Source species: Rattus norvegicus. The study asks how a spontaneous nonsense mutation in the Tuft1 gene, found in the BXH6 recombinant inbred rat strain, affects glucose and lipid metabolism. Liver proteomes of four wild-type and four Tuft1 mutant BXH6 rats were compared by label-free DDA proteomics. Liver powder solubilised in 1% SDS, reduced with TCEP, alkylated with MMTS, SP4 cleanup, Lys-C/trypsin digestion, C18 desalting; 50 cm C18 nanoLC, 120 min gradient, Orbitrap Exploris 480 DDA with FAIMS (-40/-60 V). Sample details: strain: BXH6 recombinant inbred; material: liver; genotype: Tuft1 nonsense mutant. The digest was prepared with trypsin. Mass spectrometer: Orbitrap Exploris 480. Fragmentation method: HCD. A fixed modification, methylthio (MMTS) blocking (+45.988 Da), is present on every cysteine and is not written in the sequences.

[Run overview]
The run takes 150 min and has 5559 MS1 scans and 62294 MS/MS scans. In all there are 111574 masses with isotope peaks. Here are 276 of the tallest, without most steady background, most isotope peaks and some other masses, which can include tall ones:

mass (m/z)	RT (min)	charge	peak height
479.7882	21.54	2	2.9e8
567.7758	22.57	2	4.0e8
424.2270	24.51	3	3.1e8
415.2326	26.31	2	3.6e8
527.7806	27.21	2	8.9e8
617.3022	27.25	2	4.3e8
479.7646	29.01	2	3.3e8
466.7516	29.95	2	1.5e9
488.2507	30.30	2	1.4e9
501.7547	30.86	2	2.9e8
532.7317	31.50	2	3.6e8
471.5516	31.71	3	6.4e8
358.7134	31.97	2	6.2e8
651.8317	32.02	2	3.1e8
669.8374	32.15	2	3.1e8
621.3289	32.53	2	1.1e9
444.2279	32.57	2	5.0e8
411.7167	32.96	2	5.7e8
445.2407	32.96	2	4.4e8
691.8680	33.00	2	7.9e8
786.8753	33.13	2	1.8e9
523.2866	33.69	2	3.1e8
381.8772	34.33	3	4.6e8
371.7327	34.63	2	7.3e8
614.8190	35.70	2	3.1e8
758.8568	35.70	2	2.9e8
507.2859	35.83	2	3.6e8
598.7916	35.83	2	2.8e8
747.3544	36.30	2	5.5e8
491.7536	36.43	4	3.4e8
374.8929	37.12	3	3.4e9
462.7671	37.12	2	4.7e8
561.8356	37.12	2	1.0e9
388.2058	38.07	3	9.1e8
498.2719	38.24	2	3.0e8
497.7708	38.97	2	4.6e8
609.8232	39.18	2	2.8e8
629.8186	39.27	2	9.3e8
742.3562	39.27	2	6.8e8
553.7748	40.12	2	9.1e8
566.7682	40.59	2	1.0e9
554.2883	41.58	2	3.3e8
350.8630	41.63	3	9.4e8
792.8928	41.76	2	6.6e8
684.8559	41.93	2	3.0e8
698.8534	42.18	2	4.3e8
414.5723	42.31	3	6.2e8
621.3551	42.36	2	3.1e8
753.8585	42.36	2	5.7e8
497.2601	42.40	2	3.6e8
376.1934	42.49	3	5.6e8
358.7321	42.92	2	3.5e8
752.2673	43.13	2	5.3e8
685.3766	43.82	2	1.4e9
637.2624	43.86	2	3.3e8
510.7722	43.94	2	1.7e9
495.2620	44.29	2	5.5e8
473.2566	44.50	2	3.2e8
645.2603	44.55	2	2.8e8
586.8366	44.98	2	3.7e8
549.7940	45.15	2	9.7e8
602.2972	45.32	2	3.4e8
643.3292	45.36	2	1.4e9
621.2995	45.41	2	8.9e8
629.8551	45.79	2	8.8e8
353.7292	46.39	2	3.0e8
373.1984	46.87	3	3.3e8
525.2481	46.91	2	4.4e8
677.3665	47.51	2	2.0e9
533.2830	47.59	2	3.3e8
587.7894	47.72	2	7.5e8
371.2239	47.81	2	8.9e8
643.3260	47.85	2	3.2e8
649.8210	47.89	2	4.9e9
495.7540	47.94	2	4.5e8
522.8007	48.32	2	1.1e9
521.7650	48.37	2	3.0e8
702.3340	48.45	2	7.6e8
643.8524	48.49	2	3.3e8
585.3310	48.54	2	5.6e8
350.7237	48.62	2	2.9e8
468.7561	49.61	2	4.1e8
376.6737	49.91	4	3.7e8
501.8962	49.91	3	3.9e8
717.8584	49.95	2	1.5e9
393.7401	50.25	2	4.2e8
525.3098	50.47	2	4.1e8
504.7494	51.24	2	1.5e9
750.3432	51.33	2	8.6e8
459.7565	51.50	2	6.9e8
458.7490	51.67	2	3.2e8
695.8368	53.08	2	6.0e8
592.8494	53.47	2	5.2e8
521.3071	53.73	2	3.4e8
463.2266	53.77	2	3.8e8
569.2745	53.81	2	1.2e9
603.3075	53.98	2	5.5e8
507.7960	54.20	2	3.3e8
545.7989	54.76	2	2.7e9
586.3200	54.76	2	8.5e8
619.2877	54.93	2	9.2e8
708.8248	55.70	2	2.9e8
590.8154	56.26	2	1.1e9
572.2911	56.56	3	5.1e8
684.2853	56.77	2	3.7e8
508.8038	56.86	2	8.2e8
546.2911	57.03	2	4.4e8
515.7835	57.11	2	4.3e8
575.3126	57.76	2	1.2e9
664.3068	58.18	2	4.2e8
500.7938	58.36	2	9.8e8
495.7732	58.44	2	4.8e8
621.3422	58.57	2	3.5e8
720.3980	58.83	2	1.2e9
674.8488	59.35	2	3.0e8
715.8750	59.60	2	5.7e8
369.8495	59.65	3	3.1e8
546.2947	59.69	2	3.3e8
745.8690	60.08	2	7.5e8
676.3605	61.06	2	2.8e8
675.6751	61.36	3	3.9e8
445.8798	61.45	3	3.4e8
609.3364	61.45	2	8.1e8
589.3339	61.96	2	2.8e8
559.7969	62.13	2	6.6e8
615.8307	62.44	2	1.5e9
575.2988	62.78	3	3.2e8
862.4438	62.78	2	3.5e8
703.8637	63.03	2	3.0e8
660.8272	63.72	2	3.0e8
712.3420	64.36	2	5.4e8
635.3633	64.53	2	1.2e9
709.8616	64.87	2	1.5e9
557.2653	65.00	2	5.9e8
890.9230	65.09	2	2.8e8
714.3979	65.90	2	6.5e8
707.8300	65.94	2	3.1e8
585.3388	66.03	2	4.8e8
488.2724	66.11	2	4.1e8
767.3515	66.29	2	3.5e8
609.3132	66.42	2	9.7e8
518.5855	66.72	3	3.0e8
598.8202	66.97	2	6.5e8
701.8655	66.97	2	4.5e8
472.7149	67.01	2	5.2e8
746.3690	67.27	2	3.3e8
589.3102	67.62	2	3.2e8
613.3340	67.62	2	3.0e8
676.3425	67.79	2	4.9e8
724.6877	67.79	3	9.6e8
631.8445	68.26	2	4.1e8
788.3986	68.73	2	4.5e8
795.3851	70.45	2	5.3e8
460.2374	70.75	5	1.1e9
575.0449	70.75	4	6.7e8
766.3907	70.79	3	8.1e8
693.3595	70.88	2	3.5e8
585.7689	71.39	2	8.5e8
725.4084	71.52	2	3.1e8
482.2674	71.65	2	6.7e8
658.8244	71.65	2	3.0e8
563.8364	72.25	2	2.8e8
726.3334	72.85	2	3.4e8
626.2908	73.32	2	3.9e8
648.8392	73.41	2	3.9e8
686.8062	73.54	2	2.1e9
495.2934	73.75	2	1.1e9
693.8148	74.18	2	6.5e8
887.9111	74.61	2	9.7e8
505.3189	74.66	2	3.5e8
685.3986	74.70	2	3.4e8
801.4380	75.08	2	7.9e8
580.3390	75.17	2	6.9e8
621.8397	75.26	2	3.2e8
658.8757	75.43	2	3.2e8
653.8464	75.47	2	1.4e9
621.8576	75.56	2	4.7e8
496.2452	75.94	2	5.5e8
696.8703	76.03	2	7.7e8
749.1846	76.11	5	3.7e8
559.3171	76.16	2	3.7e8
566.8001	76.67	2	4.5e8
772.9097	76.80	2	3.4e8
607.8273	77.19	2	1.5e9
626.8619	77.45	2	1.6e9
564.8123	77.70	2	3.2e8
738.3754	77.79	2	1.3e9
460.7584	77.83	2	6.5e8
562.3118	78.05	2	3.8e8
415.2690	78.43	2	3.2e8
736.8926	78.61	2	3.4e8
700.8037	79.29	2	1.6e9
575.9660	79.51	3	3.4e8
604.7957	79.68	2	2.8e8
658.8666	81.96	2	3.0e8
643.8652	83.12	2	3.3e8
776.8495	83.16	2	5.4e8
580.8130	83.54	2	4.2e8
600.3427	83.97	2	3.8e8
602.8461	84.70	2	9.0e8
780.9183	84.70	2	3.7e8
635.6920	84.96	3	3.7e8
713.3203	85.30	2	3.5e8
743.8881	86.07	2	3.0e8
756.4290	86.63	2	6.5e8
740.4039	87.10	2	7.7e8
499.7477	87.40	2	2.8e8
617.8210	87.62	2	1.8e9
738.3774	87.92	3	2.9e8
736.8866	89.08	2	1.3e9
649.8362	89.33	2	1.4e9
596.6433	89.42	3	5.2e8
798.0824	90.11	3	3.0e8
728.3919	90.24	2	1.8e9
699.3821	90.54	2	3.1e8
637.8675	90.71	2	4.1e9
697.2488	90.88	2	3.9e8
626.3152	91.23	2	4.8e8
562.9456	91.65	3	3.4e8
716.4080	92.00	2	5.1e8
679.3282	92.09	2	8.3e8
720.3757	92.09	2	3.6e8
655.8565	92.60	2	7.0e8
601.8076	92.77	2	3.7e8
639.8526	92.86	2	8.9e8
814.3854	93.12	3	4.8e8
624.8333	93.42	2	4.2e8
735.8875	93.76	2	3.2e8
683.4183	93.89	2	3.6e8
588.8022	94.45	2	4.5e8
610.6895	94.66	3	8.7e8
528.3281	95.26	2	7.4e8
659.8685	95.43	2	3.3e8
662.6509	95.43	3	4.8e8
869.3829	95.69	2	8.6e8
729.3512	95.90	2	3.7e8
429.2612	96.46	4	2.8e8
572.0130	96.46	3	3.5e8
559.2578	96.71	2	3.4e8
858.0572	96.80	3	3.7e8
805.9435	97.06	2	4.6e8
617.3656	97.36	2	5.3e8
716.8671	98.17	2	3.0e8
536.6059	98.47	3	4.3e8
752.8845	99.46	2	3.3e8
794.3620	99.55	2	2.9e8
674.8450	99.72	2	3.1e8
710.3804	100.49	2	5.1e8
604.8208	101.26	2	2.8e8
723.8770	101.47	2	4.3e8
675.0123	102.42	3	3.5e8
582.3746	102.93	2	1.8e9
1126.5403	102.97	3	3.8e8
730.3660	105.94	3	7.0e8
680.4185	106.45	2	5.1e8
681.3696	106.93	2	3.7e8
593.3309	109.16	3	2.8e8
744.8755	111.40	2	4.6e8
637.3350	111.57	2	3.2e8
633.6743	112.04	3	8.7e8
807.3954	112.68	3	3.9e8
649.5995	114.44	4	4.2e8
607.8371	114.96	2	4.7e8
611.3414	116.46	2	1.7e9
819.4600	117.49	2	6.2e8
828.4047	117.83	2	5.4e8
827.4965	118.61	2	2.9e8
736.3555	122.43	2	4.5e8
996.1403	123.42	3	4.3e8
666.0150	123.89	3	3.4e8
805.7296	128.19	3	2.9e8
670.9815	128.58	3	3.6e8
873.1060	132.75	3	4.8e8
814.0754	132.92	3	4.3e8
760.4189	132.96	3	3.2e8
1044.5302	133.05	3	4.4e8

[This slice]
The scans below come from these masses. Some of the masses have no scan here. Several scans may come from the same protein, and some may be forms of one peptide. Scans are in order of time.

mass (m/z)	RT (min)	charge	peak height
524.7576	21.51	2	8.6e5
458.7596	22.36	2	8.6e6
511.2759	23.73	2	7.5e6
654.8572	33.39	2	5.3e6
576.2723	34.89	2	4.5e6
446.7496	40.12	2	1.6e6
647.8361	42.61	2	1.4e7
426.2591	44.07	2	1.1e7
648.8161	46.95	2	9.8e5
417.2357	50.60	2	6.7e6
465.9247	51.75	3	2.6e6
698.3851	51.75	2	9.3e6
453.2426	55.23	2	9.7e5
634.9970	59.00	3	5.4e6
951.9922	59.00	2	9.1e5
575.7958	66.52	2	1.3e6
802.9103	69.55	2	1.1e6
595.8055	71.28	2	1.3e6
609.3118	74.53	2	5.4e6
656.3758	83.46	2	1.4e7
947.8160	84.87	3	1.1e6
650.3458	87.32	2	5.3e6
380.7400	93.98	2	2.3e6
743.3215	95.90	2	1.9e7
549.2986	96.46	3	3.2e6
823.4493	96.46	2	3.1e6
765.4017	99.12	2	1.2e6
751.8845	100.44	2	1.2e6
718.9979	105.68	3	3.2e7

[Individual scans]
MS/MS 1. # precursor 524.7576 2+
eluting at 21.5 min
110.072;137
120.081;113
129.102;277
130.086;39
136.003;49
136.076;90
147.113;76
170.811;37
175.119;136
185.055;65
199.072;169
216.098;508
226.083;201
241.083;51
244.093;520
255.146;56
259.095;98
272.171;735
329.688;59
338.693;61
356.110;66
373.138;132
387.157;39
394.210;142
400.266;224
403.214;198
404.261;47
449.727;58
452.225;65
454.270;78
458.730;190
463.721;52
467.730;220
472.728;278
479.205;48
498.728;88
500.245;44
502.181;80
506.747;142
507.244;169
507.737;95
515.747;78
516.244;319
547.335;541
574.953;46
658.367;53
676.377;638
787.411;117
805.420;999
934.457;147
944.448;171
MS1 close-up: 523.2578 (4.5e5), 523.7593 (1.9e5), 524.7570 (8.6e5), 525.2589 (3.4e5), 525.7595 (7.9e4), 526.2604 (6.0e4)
Potential peptides:
* NEEEFKPR (prob. 99%)
From: Interferon-gamma-inducible GTPase Ifgga1 protein (RGD1309362, Q4V797)
Peak annotations: 120.081 -> immonium F | 175.119 -> y1 | 216.098 -> a2 | 226.083 -> b2-18 | 241.083 -> int EE-18 | 244.093 -> b2 | 255.146 -> y2-17 | 259.095 -> int EE | 272.171 -> y2 | 329.688 -> y5-18^2 | 338.693 -> y5^2 | 356.110 -> b3-17 | 373.138 -> b3 | 394.210 -> y6-18^2 | 400.266 -> y3 | 403.214 -> y6^2 | 458.730 -> y7-18^2 | 467.730 -> y7^2 | 502.181 -> b4 | 515.747 -> p-18^2 | 516.244 -> p-17^2 | 547.335 -> y4 | 658.367 -> y5-18 | 676.377 -> y5 | 787.411 -> y6-18 | 805.420 -> y6 | 934.457 -> y7

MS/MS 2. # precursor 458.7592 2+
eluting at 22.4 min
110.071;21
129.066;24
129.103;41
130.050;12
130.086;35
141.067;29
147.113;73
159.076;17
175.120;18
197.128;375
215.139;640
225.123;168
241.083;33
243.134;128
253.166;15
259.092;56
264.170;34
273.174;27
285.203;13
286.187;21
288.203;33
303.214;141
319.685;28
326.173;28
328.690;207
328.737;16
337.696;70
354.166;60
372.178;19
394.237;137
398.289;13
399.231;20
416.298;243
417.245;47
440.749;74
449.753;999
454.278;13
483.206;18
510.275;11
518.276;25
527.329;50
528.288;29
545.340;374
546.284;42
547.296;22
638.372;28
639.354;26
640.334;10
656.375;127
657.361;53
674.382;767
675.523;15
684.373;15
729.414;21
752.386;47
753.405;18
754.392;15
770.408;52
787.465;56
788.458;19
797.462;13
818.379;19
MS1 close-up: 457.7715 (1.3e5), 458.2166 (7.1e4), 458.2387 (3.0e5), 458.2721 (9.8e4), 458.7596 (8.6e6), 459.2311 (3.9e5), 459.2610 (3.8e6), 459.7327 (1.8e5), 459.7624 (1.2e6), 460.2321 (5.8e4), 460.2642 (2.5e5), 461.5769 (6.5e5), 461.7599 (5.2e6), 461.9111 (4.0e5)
Potential peptides:
* ELEEIRK (prob. 90%)
* ELEELRK (prob. 10%)
The sequence fits with Ile and with Leu.
From: E2 ubiquitin-conjugating enzyme (Ube2l3, D3Z8W5)
Peak annotations, assuming the first: 129.103 -> y1-18 | 130.086 -> y1-17 | 147.113 -> y1 | 215.139 -> a2 | 225.123 -> b2-18 | 241.083 -> int EE-18 | 243.134 -> b2 | 259.092 -> int EE | 264.170 -> y4-18^2 | 273.174 -> y4^2 | 285.203 -> y2-18 | 286.187 -> y2-17 | 303.214 -> y2 | 328.690 -> y5-18^2 | 337.696 -> y5^2 | 354.166 -> b3-18 | 372.178 -> b3 | 394.237 -> y6^2 | 398.289 -> y3-18 | 416.298 -> y3 | 449.753 -> p-18^2 | 483.206 -> b4-18 | 527.329 -> y4-18 | 545.340 -> y4 | 656.375 -> y5-18 | 657.361 -> y5-17 | 674.382 -> y5 | 770.408 -> b6 | 787.465 -> y6

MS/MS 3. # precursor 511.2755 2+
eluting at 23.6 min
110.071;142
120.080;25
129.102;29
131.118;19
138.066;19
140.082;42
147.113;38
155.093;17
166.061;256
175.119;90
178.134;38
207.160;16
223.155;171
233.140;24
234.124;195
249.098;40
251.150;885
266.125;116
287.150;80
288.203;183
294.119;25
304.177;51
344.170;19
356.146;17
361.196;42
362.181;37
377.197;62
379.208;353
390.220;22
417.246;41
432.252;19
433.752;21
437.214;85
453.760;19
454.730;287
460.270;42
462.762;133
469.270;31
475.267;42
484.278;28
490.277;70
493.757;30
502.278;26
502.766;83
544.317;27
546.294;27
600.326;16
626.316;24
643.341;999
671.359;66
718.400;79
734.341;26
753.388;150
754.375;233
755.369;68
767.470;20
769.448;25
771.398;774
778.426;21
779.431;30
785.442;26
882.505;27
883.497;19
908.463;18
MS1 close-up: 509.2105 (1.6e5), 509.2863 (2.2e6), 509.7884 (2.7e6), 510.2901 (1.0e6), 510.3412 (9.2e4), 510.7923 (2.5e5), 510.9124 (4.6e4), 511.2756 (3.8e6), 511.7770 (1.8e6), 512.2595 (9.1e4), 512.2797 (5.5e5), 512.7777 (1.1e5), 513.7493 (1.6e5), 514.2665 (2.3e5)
Potential peptides:
* LHQPEEIR (prob. 99%)
From: Ectonucleoside triphosphate diphosphohydrolase 5 (Entpd5, Q6P6S9)
Peak annotations: 110.071 -> immonium H | 175.119 -> y1 | 223.155 -> a2 | 233.140 -> b2-18 | 251.150 -> b2 | 266.125 -> int HQ | 288.203 -> y2 | 356.146 -> int PEE | 361.196 -> b3-18 | 362.181 -> b3-17 | 377.197 -> y6-18^2 | 379.208 -> b3 | 417.246 -> y3 | 454.730 -> y7^2 | 502.766 -> p-17^2 | 626.316 -> y5-17 | 643.341 -> y5 | 734.341 -> b6 | 753.388 -> y6-18 | 754.375 -> y6-17 | 771.398 -> y6 | 908.463 -> y7

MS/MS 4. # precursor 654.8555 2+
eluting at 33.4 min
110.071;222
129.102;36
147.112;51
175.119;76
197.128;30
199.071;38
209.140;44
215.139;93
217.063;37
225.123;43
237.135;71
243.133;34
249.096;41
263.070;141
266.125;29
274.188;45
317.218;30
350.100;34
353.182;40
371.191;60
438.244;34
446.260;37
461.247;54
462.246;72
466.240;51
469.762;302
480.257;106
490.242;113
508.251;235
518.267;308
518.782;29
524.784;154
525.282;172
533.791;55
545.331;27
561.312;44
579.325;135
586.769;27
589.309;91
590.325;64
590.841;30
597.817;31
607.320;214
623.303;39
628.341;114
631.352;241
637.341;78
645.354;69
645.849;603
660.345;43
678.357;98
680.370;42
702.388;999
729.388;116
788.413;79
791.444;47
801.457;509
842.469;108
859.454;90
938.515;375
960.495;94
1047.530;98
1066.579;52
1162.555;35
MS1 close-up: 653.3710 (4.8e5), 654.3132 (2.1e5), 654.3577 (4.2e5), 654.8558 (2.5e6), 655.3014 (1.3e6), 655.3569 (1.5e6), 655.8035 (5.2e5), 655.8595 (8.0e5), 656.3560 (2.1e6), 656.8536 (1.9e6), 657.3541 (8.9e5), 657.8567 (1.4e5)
Potential peptides:
* ELQHVALGGAGTR (prob. 99%)
From: Secretory carrier-associated membrane protein (Scamp3, E9PTW1)
Peak annotations: 110.071 -> immonium H | 175.119 -> y1 | 209.140 -> int HV-28 | 215.139 -> a2 | 225.123 -> b2-18 | 237.135 -> int HV | 243.133 -> b2 | 266.125 -> int QH | 353.182 -> b3-18 | 371.191 -> b3 | 461.247 -> y5 | 469.762 -> y10^2 | 480.257 -> a4 | 490.242 -> b4-18 | 508.251 -> b4 | 518.267 -> y6 | 524.784 -> y11-18^2 | 525.282 -> y11-17^2 | 533.791 -> y11^2 | 579.325 -> a5 | 589.309 -> b5-18 | 607.320 -> b5 | 631.352 -> y7 | 645.849 -> p-18^2 | 660.345 -> b6-18 | 678.357 -> b6 | 702.388 -> y8 | 791.444 -> b7 | 801.457 -> y9 | 938.515 -> y10 | 1066.579 -> y11
Apparently also in the isolation window: M[+15.9949]DSTANEVEAVK (2+, m/z 655.30): 147.112 -> y1 | 263.070 -> b2 | 317.218 -> y3 | 350.100 -> b3 | 446.260 -> y4 | 545.331 -> y5 | 788.413 -> y7 | 859.454 -> y8 | 960.495 -> y9 | 1047.530 -> y10 | 1162.555 -> y11

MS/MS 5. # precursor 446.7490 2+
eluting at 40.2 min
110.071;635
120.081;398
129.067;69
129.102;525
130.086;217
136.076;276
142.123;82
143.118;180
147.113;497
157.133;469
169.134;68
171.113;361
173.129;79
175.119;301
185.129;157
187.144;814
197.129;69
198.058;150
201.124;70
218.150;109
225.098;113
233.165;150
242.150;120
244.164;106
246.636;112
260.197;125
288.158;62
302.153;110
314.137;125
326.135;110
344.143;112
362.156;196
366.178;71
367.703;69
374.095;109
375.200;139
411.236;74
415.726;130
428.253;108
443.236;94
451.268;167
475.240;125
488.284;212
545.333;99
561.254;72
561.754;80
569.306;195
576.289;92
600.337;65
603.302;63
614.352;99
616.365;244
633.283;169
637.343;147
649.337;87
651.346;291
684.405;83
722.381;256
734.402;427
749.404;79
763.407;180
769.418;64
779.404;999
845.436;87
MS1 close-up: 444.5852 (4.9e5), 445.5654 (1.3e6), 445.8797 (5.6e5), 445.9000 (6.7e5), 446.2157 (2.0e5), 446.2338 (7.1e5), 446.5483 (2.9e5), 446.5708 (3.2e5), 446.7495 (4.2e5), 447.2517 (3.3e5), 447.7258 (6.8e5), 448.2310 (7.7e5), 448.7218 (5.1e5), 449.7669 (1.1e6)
Potential peptides:
* IGAYLAER (prob. 99%)
From: EFR3 homolog A (Efr3a, A0ABK0LXL3)
Peak annotations: 136.076 -> immonium Y | 143.118 -> a2 | 171.113 -> b2 | 175.119 -> y1 | 242.150 -> b3 | 375.200 -> y3 | 488.284 -> y4 | 651.346 -> y5 | 722.381 -> y6 | 779.404 -> y7

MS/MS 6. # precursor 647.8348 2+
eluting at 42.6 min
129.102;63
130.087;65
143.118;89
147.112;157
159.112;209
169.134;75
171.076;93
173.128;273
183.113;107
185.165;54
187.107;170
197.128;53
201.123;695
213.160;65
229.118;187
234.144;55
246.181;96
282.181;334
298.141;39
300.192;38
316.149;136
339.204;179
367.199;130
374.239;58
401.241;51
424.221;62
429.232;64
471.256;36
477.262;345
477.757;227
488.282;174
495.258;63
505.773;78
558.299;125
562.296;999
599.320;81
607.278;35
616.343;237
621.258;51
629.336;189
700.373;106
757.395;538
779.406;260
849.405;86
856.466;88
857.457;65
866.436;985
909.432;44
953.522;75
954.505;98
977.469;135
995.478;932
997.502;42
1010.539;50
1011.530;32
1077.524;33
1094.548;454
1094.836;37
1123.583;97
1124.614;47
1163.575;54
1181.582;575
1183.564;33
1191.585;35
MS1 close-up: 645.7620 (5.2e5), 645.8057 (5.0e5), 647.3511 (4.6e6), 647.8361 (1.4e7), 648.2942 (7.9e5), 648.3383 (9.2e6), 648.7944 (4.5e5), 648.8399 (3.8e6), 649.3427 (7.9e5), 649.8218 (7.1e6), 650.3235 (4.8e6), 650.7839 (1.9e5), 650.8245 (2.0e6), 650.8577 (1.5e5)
Potential peptides:
* ISVESYQNQVK (prob. 99%)
From: N-fatty-acyl-amino acid synthase/hydrolase PM20D1 (Pm20d1, A6IC31)
Peak annotations: 129.102 -> y1-18 | 130.087 -> y1-17 | 147.112 -> y1 | 159.112 -> int SV-28 | 173.128 -> a2 | 183.113 -> b2-18 | 187.107 -> int SV | 201.123 -> b2 | 229.118 -> int VE | 246.181 -> y2 | 282.181 -> b3-18 | 298.141 -> int SVE-18 | 300.192 -> b3 | 316.149 -> int SVE | 374.239 -> y3 | 401.241 -> a4 | 429.232 -> b4 | 471.256 -> y4-17 | 488.282 -> y4 | 599.320 -> y5-17 | 616.343 -> y5 | 779.406 -> y6 | 849.405 -> y7-17 | 866.436 -> y7 | 977.469 -> y8-18 | 995.478 -> y8 | 1077.524 -> y9-17 | 1094.548 -> y9 | 1163.575 -> y10-18 | 1181.582 -> y10

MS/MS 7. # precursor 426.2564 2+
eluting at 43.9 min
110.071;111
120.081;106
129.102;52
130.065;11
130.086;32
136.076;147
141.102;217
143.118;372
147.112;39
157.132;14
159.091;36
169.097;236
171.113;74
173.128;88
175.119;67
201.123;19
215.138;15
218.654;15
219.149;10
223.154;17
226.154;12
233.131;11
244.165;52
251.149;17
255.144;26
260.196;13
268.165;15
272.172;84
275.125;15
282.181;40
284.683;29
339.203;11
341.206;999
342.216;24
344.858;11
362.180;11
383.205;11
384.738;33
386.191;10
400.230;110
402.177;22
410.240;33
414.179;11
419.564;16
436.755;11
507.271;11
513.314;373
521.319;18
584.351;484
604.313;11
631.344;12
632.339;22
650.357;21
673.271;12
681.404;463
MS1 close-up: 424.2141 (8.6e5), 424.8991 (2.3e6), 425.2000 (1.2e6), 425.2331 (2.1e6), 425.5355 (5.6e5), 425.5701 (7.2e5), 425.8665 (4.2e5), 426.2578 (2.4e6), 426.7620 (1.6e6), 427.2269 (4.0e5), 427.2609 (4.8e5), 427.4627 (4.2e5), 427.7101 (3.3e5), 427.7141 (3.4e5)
Potential peptides:
* GLPAIQPR (prob. 90%)
From: Pyridoxal phosphate homeostasis protein (Plpbp, A0ABK0LN13)
Peak annotations: 141.102 -> int PA-28 | 143.118 -> a2 | 169.097 -> int PA | 171.113 -> b2 | 175.119 -> y1 | 255.144 -> y2-17 | 268.165 -> b3 | 272.172 -> y2 | 282.181 -> int LPA | 339.203 -> b4 | 341.206 -> y6^2 | 383.205 -> y3-17 | 400.230 -> y3 | 410.240 -> int PAIQ | 513.314 -> y4 | 584.351 -> y5 | 681.404 -> y6

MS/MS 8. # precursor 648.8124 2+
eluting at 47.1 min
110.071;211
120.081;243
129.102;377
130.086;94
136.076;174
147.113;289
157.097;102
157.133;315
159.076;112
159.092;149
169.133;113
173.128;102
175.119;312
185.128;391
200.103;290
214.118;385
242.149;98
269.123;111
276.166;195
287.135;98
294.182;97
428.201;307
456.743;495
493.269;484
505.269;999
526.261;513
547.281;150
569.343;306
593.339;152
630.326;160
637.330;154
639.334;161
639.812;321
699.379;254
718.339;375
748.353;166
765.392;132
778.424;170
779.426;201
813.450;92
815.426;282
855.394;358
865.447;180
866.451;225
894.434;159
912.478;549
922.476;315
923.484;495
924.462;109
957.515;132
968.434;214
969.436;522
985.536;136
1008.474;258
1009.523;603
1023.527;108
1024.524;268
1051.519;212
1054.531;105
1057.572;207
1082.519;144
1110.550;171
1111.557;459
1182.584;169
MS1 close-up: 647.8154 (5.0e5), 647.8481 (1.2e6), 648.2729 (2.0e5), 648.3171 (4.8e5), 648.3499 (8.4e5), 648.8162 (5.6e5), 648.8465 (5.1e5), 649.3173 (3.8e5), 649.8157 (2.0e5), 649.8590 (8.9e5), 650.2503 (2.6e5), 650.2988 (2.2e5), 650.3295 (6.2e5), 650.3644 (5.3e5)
Potential peptides:
* SGTPVHCPSPIR (prob. 90%)
From: BAG family molecular chaperone regulator 3 (Bag3, A6IA08)
Peak annotations: 110.071 -> immonium H | 175.119 -> y1 | 428.201 -> y7^2 | 526.261 -> y9^2 | 569.343 -> y5 | 639.812 -> p-18^2 | 718.339 -> y6 | 855.394 -> y7 | 1051.519 -> y9

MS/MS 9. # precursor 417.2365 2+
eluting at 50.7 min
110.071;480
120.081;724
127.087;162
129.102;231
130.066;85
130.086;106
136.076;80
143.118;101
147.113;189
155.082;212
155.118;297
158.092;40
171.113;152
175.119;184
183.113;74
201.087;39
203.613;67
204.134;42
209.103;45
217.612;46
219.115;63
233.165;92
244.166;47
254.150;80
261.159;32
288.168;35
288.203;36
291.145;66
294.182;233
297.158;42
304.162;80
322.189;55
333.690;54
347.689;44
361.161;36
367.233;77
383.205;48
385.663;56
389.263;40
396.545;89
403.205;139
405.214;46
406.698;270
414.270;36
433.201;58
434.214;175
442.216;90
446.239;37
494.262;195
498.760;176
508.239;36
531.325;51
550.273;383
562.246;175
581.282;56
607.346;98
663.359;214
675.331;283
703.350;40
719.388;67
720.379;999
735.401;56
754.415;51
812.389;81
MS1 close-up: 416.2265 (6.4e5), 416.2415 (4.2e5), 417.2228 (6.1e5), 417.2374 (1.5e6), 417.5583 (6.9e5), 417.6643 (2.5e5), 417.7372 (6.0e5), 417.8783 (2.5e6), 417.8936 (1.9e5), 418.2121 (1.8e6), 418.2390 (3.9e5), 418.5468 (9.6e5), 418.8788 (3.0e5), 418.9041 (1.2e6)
Potential peptides:
* IGLFNNR (prob. 99%)
From: Glycogen [starch] synthase, liver (Gys2, P17625)
Peak annotations: 120.081 -> immonium F | 143.118 -> a2 | 158.092 -> y1-17 | 171.113 -> b2 | 175.119 -> y1 | 403.205 -> y3 | 550.273 -> y4 | 663.359 -> y5 | 703.350 -> y6-17 | 720.379 -> y6

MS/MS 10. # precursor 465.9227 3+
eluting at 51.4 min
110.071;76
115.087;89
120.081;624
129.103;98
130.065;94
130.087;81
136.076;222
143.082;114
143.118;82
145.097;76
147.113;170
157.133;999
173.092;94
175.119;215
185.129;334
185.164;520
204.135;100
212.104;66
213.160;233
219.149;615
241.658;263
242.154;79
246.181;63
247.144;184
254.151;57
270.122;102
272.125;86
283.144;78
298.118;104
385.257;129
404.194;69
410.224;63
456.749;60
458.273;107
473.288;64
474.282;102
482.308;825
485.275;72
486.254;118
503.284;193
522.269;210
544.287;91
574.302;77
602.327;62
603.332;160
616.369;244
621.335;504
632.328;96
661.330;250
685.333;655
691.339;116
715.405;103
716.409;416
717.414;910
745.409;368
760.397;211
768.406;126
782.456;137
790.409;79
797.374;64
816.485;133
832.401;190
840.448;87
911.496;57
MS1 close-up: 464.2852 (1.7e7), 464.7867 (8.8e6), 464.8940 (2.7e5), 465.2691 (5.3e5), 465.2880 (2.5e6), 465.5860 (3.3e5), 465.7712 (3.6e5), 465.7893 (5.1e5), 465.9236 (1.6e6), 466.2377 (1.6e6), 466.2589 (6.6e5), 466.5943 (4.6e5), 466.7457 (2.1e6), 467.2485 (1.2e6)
Potential peptides:
* AIASAAEGGSVPPIR (prob. 90%)
From: Apoptosis-inducing factor 1, mitochondrial (Aifm1, Q9JM53)
Peak annotations: 157.133 -> a2 | 175.119 -> y1 | 185.129 -> b2 | 241.658 -> y4^2 | 272.125 -> int AAE | 385.257 -> y3 | 482.308 -> y4 | 485.275 -> b6 | 782.456 -> y8 | 797.374 -> b10-18 | 911.496 -> y9

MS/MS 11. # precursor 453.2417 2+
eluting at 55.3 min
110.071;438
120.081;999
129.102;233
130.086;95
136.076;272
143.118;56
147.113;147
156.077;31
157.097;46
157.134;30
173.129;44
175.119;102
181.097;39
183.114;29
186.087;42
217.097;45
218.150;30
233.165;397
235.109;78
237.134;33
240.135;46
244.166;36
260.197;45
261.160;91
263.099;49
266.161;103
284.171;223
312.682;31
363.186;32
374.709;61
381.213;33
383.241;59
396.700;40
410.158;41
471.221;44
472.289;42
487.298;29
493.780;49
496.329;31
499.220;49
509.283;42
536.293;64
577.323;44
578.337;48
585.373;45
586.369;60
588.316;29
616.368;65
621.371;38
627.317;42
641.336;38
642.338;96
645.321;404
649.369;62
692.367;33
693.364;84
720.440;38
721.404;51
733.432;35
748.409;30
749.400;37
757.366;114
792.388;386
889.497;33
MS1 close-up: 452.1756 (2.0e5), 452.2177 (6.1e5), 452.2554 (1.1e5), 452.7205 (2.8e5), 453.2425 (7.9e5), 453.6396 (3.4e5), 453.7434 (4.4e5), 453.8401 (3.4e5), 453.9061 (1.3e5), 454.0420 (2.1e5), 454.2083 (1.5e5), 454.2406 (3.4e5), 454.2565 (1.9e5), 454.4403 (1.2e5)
Potential peptides:
* IFCLVHK (prob. 99%)
From: Ras-related GTP-binding protein A (Rraga, Q63486) (or a close relative)
Peak annotations: 110.071 -> immonium H | 120.081 -> immonium F | 129.102 -> y1-18 | 130.086 -> y1-17 | 147.113 -> y1 | 233.165 -> a2 | 237.134 -> int VH | 261.160 -> b2 | 266.161 -> y2-18 | 284.171 -> y2 | 383.241 -> y3 | 396.700 -> y6^2 | 410.158 -> b3 | 496.329 -> y4 | 499.220 -> int CLVH | 645.321 -> y5 | 792.388 -> y6

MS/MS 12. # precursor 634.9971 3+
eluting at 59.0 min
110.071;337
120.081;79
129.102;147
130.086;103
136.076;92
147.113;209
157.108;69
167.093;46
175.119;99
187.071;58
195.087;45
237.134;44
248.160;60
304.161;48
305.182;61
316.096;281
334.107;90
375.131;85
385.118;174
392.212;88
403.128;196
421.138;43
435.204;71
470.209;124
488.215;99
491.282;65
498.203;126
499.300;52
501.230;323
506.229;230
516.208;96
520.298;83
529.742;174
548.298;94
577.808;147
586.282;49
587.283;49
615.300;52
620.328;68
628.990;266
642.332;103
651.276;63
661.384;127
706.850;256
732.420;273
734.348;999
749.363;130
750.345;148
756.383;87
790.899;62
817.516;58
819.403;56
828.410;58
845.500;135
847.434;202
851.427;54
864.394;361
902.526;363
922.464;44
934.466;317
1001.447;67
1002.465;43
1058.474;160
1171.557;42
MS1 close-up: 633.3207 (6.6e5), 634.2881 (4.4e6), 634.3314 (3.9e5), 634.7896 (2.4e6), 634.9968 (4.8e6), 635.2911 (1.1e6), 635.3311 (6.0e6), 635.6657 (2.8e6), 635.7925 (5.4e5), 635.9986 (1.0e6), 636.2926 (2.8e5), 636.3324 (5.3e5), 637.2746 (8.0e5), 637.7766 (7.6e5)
Potential peptides:
* RPFFIALGHDEEVSGTK (prob. 99%)
From: N-fatty-acyl-amino acid synthase/hydrolase PM20D1 (Pm20d1, A6IC31)
Peak annotations: 110.071 -> immonium H | 120.081 -> immonium F | 129.102 -> y1-18 | 130.086 -> y1-17 | 147.113 -> y1 | 167.093 -> int GH-28 | 195.087 -> int GH | 237.134 -> b2-17 | 248.160 -> y2 | 305.182 -> y3 | 392.212 -> y4 | 491.282 -> y5 | 501.230 -> y9^2 | 520.298 -> b9^2 | 529.742 -> y10^2 | 548.298 -> b4 | 577.808 -> b10^2 | 586.282 -> y11^2 | 620.328 -> y6 | 628.990 -> p-18^3 | 642.332 -> b11^2 | 661.384 -> b5 | 706.850 -> b12^2 | 732.420 -> b6 | 749.363 -> y7 | 756.383 -> b13^2 | 790.899 -> b14-18^2 | 819.403 -> b15-18^2 | 828.410 -> b15^2 | 845.500 -> b7 | 864.394 -> y8 | 902.526 -> b8 | 1001.447 -> y9 | 1058.474 -> y10 | 1171.557 -> y11

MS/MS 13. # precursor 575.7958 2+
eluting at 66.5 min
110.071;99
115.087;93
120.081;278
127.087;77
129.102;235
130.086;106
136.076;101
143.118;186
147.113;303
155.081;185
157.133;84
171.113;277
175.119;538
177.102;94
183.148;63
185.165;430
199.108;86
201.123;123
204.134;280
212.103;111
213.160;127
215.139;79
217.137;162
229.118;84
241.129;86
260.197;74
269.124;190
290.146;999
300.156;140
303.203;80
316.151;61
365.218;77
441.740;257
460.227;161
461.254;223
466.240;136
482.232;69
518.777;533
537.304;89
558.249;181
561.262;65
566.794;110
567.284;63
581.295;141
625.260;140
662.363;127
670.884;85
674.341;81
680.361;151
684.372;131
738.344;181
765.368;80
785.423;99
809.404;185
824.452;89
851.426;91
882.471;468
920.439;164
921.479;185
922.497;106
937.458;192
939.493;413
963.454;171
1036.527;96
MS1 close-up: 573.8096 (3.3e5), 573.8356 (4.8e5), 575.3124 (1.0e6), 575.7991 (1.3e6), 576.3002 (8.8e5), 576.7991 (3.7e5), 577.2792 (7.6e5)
Potential peptides:
* GGPGPTFSFVGK (prob. 90%)
From: RCG51149 (Trir, A6IY38)
Peak annotations: 120.081 -> immonium F | 129.102 -> y1-18 | 130.086 -> y1-17 | 147.113 -> y1 | 204.134 -> y2 | 212.103 -> b3 | 241.129 -> a4 | 269.124 -> b4 | 303.203 -> y3 | 441.740 -> y8^2 | 518.777 -> y10^2 | 537.304 -> y5 | 566.794 -> p-18^2 | 567.284 -> p-17^2 | 684.372 -> y6 | 785.423 -> y7 | 882.471 -> y8 | 921.479 -> y9-18 | 939.493 -> y9

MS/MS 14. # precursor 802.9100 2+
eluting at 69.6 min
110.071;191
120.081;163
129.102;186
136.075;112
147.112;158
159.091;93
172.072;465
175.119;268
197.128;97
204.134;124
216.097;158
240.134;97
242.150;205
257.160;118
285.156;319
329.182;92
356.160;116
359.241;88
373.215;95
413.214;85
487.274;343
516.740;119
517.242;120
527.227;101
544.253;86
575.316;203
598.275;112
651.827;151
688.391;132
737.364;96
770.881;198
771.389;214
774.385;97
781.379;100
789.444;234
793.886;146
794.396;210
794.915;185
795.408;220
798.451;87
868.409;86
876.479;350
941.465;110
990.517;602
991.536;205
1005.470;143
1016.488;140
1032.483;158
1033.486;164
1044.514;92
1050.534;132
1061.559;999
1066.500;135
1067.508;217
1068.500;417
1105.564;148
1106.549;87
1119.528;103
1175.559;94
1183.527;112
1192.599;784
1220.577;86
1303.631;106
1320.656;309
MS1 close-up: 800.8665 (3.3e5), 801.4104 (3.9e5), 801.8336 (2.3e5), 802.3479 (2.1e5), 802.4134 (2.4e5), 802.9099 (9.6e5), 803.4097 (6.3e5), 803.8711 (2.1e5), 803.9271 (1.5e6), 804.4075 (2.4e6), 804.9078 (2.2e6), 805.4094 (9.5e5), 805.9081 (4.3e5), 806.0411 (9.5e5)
Potential peptides:
* GNIQMANSTISEALR (prob. 99%)
From: a variant or close relative of Interferon-gamma-inducible GTPase Ifgga1 protein (RGD1309362, Q4V797)
Peak annotations: 172.072 -> b2 | 175.119 -> y1 | 242.150 -> int IQ | 257.160 -> a3 | 285.156 -> b3 | 359.241 -> y3 | 413.214 -> b4 | 527.227 -> b5-17 | 544.253 -> b5 | 575.316 -> y5 | 651.827 -> y12-18^2 | 688.391 -> y6 | 789.444 -> y7 | 794.396 -> p-17^2 | 876.479 -> y8 | 990.517 -> y9 | 1061.559 -> y10 | 1192.599 -> y11 | 1303.631 -> y12-17 | 1320.656 -> y12

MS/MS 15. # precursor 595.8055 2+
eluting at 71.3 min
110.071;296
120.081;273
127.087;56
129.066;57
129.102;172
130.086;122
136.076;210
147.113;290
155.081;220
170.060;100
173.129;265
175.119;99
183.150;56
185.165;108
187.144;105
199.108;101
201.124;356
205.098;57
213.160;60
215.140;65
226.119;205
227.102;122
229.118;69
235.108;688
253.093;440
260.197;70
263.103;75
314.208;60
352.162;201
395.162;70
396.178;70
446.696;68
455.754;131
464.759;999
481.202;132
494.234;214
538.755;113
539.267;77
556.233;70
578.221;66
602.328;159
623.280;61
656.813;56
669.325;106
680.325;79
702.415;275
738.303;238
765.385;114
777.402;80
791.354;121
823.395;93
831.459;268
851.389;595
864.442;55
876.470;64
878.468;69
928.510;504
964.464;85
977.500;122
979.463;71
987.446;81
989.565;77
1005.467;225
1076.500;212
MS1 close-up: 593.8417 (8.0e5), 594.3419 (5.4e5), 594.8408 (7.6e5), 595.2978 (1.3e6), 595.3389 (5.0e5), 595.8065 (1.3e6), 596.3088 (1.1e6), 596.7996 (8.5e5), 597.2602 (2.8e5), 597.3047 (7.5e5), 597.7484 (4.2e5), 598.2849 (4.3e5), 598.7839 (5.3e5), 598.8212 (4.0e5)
Potential peptides:
* DFPETNNILK (prob. 80%)
From: GMP synthase [glutamine-hydrolyzing] (Gmps, Q4V7C6), if the peptide is right
Peak annotations: 120.081 -> immonium F | 129.102 -> y1-18 | 130.086 -> y1-17 | 147.113 -> y1 | 235.108 -> a2 | 260.197 -> y2 | 263.103 -> b2 | 455.754 -> y8-18^2 | 464.759 -> y8^2 | 556.233 -> int PETNN | 669.325 -> int PETNNI | 702.415 -> y6 | 831.459 -> y7 | 928.510 -> y8

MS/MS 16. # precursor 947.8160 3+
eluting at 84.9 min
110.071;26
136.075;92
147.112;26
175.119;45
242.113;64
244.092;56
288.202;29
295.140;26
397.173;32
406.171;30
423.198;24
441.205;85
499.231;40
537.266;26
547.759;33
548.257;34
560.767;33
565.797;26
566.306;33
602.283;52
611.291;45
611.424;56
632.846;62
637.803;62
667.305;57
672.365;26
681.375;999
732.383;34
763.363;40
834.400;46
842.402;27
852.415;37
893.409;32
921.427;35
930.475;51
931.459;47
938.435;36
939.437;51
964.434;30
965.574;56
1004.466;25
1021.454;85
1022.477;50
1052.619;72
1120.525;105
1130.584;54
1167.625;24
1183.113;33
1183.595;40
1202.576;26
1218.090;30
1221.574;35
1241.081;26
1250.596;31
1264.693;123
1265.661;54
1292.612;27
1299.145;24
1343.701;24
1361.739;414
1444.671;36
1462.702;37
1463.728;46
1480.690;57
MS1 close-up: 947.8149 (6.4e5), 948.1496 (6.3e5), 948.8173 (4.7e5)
Potential peptides:
* GPSAQPEPEAGVTASTPPDSPQEPLLLR (prob. 98%)
From: Transmembrane and ubiquitin-like domain-containing protein 1 (Tmub1, Q53AQ4)
Peak annotations: 175.119 -> y1 | 242.113 -> b3 | 288.202 -> y2 | 295.140 -> b4-18 | 397.173 -> int PPDS | 423.198 -> b5-18 | 441.205 -> b5 | 611.424 -> y5 | 632.846 -> y11^2 | 667.305 -> b7 | 672.365 -> y12-18^2 | 681.375 -> y12^2 | 893.409 -> b9 | 964.434 -> b10 | 965.574 -> y8 | 1021.454 -> b11 | 1052.619 -> y9 | 1120.525 -> b12 | 1167.625 -> y10 | 1221.574 -> b13 | 1264.693 -> y11 | 1292.612 -> b14 | 1361.739 -> y12 | 1480.690 -> b16

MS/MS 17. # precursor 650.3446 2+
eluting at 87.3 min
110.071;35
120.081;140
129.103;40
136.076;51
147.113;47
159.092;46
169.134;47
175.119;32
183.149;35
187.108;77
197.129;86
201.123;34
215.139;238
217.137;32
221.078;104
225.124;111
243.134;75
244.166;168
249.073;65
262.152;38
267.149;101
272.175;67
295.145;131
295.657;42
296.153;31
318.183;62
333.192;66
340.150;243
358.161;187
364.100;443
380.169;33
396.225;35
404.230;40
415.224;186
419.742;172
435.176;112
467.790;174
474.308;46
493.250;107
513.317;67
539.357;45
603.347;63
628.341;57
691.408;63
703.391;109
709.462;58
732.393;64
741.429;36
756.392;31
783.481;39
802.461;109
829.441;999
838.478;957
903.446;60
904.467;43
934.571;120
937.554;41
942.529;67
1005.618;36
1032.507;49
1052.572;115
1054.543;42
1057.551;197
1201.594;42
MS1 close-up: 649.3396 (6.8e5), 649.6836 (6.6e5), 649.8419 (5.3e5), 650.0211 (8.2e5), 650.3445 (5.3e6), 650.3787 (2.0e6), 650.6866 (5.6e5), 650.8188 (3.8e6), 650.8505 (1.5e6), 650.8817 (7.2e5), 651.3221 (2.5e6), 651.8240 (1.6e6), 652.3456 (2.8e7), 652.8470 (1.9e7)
Potential peptides:
* ELDLPEELVSR (prob. 99%)
From: GMP synthase [glutamine-hydrolyzing] (Gmps, Q4V7C6)
Peak annotations: 175.119 -> y1 | 215.139 -> a2 | 225.124 -> b2-18 | 243.134 -> b2 | 262.152 -> y2 | 340.150 -> b3-18 | 358.161 -> b3 | 415.224 -> y7^2 | 474.308 -> y4 | 603.347 -> y5 | 732.393 -> y6 | 829.441 -> y7 | 942.529 -> y8 | 1057.551 -> y9
Apparently also in the isolation window: VCDVPLDQLPR (2+, m/z 650.82): 249.073 -> b2 | 364.100 -> b3 | 513.317 -> y4 | 628.341 -> y5 | 741.429 -> y6 | 838.478 -> y7 | 937.554 -> y8 | 1052.572 -> y9

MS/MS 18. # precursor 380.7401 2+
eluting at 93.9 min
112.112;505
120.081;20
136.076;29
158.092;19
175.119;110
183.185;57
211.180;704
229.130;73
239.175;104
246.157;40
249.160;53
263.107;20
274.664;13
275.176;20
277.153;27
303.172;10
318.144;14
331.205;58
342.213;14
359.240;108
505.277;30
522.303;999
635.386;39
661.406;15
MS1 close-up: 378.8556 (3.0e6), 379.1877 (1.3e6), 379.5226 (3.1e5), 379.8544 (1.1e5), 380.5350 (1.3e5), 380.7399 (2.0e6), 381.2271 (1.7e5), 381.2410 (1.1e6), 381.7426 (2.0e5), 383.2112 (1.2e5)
Potential peptides:
* VSSKIAR (prob. 85%)
From: Origin recognition complex subunit 3 (Orc3, A0A0G2K0G7)
Peak annotations: 158.092 -> y1-17 | 175.119 -> y1 | 229.130 -> y2-17 | 246.157 -> y2 | 249.160 -> b5-18^2 | 331.205 -> y6^2 | 342.213 -> y3-17 | 359.240 -> y3 | 661.406 -> y6

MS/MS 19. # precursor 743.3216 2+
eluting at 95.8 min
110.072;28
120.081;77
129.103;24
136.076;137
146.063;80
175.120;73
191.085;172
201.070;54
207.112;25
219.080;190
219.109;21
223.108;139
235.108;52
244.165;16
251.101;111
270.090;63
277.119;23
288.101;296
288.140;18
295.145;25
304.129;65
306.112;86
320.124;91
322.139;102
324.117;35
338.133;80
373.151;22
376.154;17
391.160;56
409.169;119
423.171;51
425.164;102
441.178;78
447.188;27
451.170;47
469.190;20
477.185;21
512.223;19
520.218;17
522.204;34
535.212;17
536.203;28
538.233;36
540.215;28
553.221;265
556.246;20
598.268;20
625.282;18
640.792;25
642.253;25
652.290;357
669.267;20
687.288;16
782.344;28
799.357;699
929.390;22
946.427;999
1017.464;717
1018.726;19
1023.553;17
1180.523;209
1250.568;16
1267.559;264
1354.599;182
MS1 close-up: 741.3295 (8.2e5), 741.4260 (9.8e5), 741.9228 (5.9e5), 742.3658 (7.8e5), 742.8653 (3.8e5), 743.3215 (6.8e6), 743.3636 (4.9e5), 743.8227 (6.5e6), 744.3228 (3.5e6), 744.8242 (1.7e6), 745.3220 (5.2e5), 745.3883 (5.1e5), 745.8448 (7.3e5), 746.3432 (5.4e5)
Potential peptides:
* MSSYAFFVQTCR (prob. 99%)
From: High mobility group protein B1 (Hmgb1, P63159) (or a close relative)
Peak annotations: 120.081 -> immonium F | 136.076 -> immonium Y | 175.120 -> y1 | 191.085 -> a2 | 201.070 -> b2-18 | 207.112 -> int YA-28 | 219.080 -> b2 | 223.108 -> int SY-28 | 235.108 -> int YA | 251.101 -> int SY | 288.101 -> b3-18 | 295.145 -> int FF | 304.129 -> int SYA-18 | 306.112 -> b3 | 320.124 -> int SSY-18 | 322.139 -> int SYA | 324.117 -> y2 | 338.133 -> int SSY | 409.169 -> int SSYA | 425.164 -> y3 | 451.170 -> b4-18 | 522.204 -> b5-18 | 535.212 -> y4-18 | 536.203 -> y4-17 | 540.215 -> b5 | 553.221 -> y4 | 625.282 -> y10-18^2 | 652.290 -> y5 | 669.267 -> b6-18 | 687.288 -> b6 | 799.357 -> y6 | 929.390 -> y7-17 | 946.427 -> y7 | 1017.464 -> y8 | 1180.523 -> y9 | 1267.559 -> y10 | 1354.599 -> y11

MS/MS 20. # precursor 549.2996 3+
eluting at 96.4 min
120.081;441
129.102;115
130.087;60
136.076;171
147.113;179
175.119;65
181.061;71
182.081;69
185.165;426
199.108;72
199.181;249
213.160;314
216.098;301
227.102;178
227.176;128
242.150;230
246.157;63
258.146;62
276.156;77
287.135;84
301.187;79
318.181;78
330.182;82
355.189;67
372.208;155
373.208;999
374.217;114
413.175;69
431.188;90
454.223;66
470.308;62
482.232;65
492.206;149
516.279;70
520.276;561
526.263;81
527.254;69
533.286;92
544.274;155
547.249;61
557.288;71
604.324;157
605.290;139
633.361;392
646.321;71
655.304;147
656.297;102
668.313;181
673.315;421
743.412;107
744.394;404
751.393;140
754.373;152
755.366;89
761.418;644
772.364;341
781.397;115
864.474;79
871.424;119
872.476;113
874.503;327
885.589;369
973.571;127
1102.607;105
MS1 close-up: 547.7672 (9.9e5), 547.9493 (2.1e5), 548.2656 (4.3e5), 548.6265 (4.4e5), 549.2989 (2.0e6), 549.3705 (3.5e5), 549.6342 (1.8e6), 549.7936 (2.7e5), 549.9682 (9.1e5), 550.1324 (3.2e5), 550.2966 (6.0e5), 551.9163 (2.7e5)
Potential peptides:
* SQASGIEVIQLFPEK (prob. 99%)
From: Apoptosis-inducing factor 1, mitochondrial (Aifm1, Q9JM53)
Peak annotations: 120.081 -> immonium F | 129.102 -> y1-18 | 130.087 -> y1-17 | 147.113 -> y1 | 185.165 -> int VI-28 | 199.108 -> int PE-28 | 213.160 -> int VI | 216.098 -> b2 | 227.102 -> int PE | 242.150 -> int IQ | 258.146 -> y2-18 | 276.156 -> y2 | 287.135 -> b3 | 372.208 -> y6-18^2 | 373.208 -> y3 | 413.175 -> b5-18 | 431.188 -> b5 | 516.279 -> a6 | 520.276 -> y4 | 526.263 -> b6-18 | 544.274 -> b6 | 633.361 -> y5 | 655.304 -> b7-18 | 673.315 -> b7 | 743.412 -> y6-18 | 744.394 -> y6-17 | 754.373 -> b8-18 | 761.418 -> y6 | 874.503 -> y7 | 973.571 -> y8 | 1102.607 -> y9

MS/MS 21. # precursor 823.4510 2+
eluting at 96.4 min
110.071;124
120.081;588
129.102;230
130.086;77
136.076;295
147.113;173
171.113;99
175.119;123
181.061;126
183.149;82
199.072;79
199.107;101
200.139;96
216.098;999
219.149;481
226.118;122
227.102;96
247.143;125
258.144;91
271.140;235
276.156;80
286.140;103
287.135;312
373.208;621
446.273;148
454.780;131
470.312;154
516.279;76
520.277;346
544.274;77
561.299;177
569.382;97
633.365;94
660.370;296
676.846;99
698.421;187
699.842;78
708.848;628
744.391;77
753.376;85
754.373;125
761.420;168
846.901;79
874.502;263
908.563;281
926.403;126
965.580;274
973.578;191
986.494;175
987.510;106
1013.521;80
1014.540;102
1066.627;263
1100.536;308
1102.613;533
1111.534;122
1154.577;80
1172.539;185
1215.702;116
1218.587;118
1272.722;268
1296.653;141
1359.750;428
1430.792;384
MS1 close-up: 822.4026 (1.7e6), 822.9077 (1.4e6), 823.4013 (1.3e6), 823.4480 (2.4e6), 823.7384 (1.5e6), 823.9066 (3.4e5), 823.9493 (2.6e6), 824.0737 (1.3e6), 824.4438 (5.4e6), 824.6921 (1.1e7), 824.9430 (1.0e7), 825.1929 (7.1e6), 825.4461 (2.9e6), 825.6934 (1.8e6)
Same neutral mass as scan 20, at another charge and at about the same time. Recurring here: that scan's y2, y3, y4, y5, y6, y7, y8 and y9.
Potential peptides:
* SQASGIEVIQLFPEK (prob. 90%)
From: Apoptosis-inducing factor 1, mitochondrial (Aifm1, Q9JM53)
Peak annotations: 120.081 -> immonium F | 129.102 -> y1-18 | 130.086 -> y1-17 | 147.113 -> y1 | 171.113 -> int GI | 199.072 -> b2-17 | 199.107 -> int PE-28 | 216.098 -> b2 | 227.102 -> int PE | 258.144 -> y2-18 | 276.156 -> y2 | 287.135 -> b3 | 373.208 -> y3 | 516.279 -> a6 | 520.277 -> y4 | 544.274 -> b6 | 633.365 -> y5 | 744.391 -> y6-17 | 754.373 -> b8-18 | 761.420 -> y6 | 874.502 -> y7 | 973.578 -> y8 | 1013.521 -> b10 | 1102.613 -> y9 | 1215.702 -> y10 | 1272.722 -> y11 | 1359.750 -> y12 | 1430.792 -> y13

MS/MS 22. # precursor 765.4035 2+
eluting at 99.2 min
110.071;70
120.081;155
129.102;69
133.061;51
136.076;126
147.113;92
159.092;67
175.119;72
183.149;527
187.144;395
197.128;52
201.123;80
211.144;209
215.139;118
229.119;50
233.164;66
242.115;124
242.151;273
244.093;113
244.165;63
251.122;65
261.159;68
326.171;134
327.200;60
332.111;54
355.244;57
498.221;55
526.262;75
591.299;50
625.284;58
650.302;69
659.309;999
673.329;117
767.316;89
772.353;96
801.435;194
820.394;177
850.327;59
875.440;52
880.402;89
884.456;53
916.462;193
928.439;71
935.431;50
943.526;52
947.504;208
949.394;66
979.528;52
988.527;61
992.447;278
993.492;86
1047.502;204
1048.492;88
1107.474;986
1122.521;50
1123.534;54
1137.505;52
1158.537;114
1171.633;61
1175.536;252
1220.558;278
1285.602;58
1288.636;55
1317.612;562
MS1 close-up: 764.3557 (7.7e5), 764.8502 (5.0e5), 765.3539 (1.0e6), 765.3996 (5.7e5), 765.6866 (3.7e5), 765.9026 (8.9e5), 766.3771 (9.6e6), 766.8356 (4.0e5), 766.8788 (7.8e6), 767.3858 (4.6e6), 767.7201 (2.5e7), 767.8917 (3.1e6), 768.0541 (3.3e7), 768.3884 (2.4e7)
Potential peptides:
* GALLQMDPIDLTDK (prob. 90%)
From: Apoptosis-associated speck-like protein containing a CARD (Pycard, Q8CHK8)
Peak annotations: 129.102 -> y1-18 | 147.113 -> y1 | 242.151 -> b3 | 591.299 -> y5 | 801.435 -> y7 | 916.462 -> y8 | 1047.502 -> y9 | 1158.537 -> y10-17 | 1288.636 -> y11

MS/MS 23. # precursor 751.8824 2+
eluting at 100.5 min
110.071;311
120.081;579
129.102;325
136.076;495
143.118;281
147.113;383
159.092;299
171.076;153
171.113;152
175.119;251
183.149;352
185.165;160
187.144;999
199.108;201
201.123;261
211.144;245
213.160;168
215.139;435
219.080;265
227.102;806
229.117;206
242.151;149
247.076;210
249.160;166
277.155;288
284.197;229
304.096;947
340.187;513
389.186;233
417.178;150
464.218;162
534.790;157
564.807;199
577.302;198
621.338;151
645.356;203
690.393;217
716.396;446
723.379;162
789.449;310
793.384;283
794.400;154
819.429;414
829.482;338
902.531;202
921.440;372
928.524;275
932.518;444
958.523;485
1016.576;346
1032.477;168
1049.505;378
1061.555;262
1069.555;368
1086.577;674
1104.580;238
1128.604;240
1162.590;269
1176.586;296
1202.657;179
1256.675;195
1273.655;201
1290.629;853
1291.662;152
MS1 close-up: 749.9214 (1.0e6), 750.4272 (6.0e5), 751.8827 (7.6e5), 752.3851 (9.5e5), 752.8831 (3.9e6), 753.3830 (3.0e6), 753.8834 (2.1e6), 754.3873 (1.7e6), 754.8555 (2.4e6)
Potential peptides:
* DMGIQELAEQLQK (prob. 99%)
From: Apoptosis-associated speck-like protein containing a CARD (Pycard, Q8CHK8)
Peak annotations: 129.102 -> y1-18 | 147.113 -> y1 | 219.080 -> a2 | 247.076 -> b2 | 304.096 -> b3 | 389.186 -> a4 | 417.178 -> b4 | 534.790 -> y9-18^2 | 645.356 -> y5 | 716.396 -> y6 | 829.482 -> y7 | 958.523 -> y8 | 1069.555 -> y9-17 | 1086.577 -> y9 | 1256.675 -> y11

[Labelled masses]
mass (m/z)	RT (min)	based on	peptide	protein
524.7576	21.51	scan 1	NEEEFKPR	Interferon-gamma-inducible GTPase Ifgga1 protein (Q4V797)
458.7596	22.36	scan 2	ELEEIRK	Ube2l3
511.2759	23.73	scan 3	LHQPEEIR	Entpd5
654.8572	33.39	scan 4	ELQHVALGGAGTR	Scamp3
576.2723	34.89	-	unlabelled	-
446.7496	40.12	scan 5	IGAYLAER	Efr3a
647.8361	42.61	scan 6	ISVESYQNQVK	Pm20d1
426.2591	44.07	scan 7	GLPAIQPR	Plpbp
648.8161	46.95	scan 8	SGTPVHCPSPIR	Bag3
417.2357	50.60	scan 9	IGLFNNR	Gys2
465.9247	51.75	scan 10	AIASAAEGGSVPPIR	Aifm1
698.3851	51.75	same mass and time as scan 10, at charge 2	AIASAAEGGSVPPIR	Aifm1
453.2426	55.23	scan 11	IFCLVHK	Rraga (or a close relative)
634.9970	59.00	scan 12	RPFFIALGHDEEVSGTK	Pm20d1
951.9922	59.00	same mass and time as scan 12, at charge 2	RPFFIALGHDEEVSGTK	Pm20d1
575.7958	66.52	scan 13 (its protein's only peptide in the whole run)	GGPGPTFSFVGK	Trir (rests on one peptide)
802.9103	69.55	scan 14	GNIQMANSTISEALR	a variant or close relative of Interferon-gamma-inducible GTPase Ifgga1 protein (Q4V797)
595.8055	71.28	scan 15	DFPETNNILK (uncertain)	Gmps, if the peptide is right
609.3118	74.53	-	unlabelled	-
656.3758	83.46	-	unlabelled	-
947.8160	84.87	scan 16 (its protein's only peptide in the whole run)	GPSAQPEPEAGVTASTPPDSPQEPLLLR	Tmub1 (rests on one peptide)
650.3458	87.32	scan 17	ELDLPEELVSR	Gmps
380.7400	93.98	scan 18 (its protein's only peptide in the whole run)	VSSKIAR	Orc3 (rests on one peptide)
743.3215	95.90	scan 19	MSSYAFFVQTCR	Hmgb1 (or a close relative)
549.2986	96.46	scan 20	SQASGIEVIQLFPEK	Aifm1
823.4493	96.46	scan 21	SQASGIEVIQLFPEK	Aifm1
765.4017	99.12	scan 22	GALLQMDPIDLTDK	Pycard
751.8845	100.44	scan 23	DMGIQELAEQLQK	Pycard
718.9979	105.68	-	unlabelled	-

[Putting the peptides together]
- Scans 1 and 14: 2 peptides of Interferon-gamma-inducible GTPase Ifgga1 protein (RGD1309362, Q4V797) or of its close relatives.
- Scans 6 and 12: 2 peptides of N-fatty-acyl-amino acid synthase/hydrolase PM20D1 (Pm20d1, A6IC31). These scans cover residues 181-197 and 471-481 of its 503 residues.
- Scans 10, 20 and 21: 2 peptides of Apoptosis-inducing factor 1, mitochondrial (Aifm1, Q9JM53). These scans cover residues 112-126 and 322-336 of its 612 residues.
- Scans 22 and 23: 2 peptides of Apoptosis-associated speck-like protein containing a CARD (Pycard, Q8CHK8). These scans cover residues 42-55 and 75-87 of its 193 residues.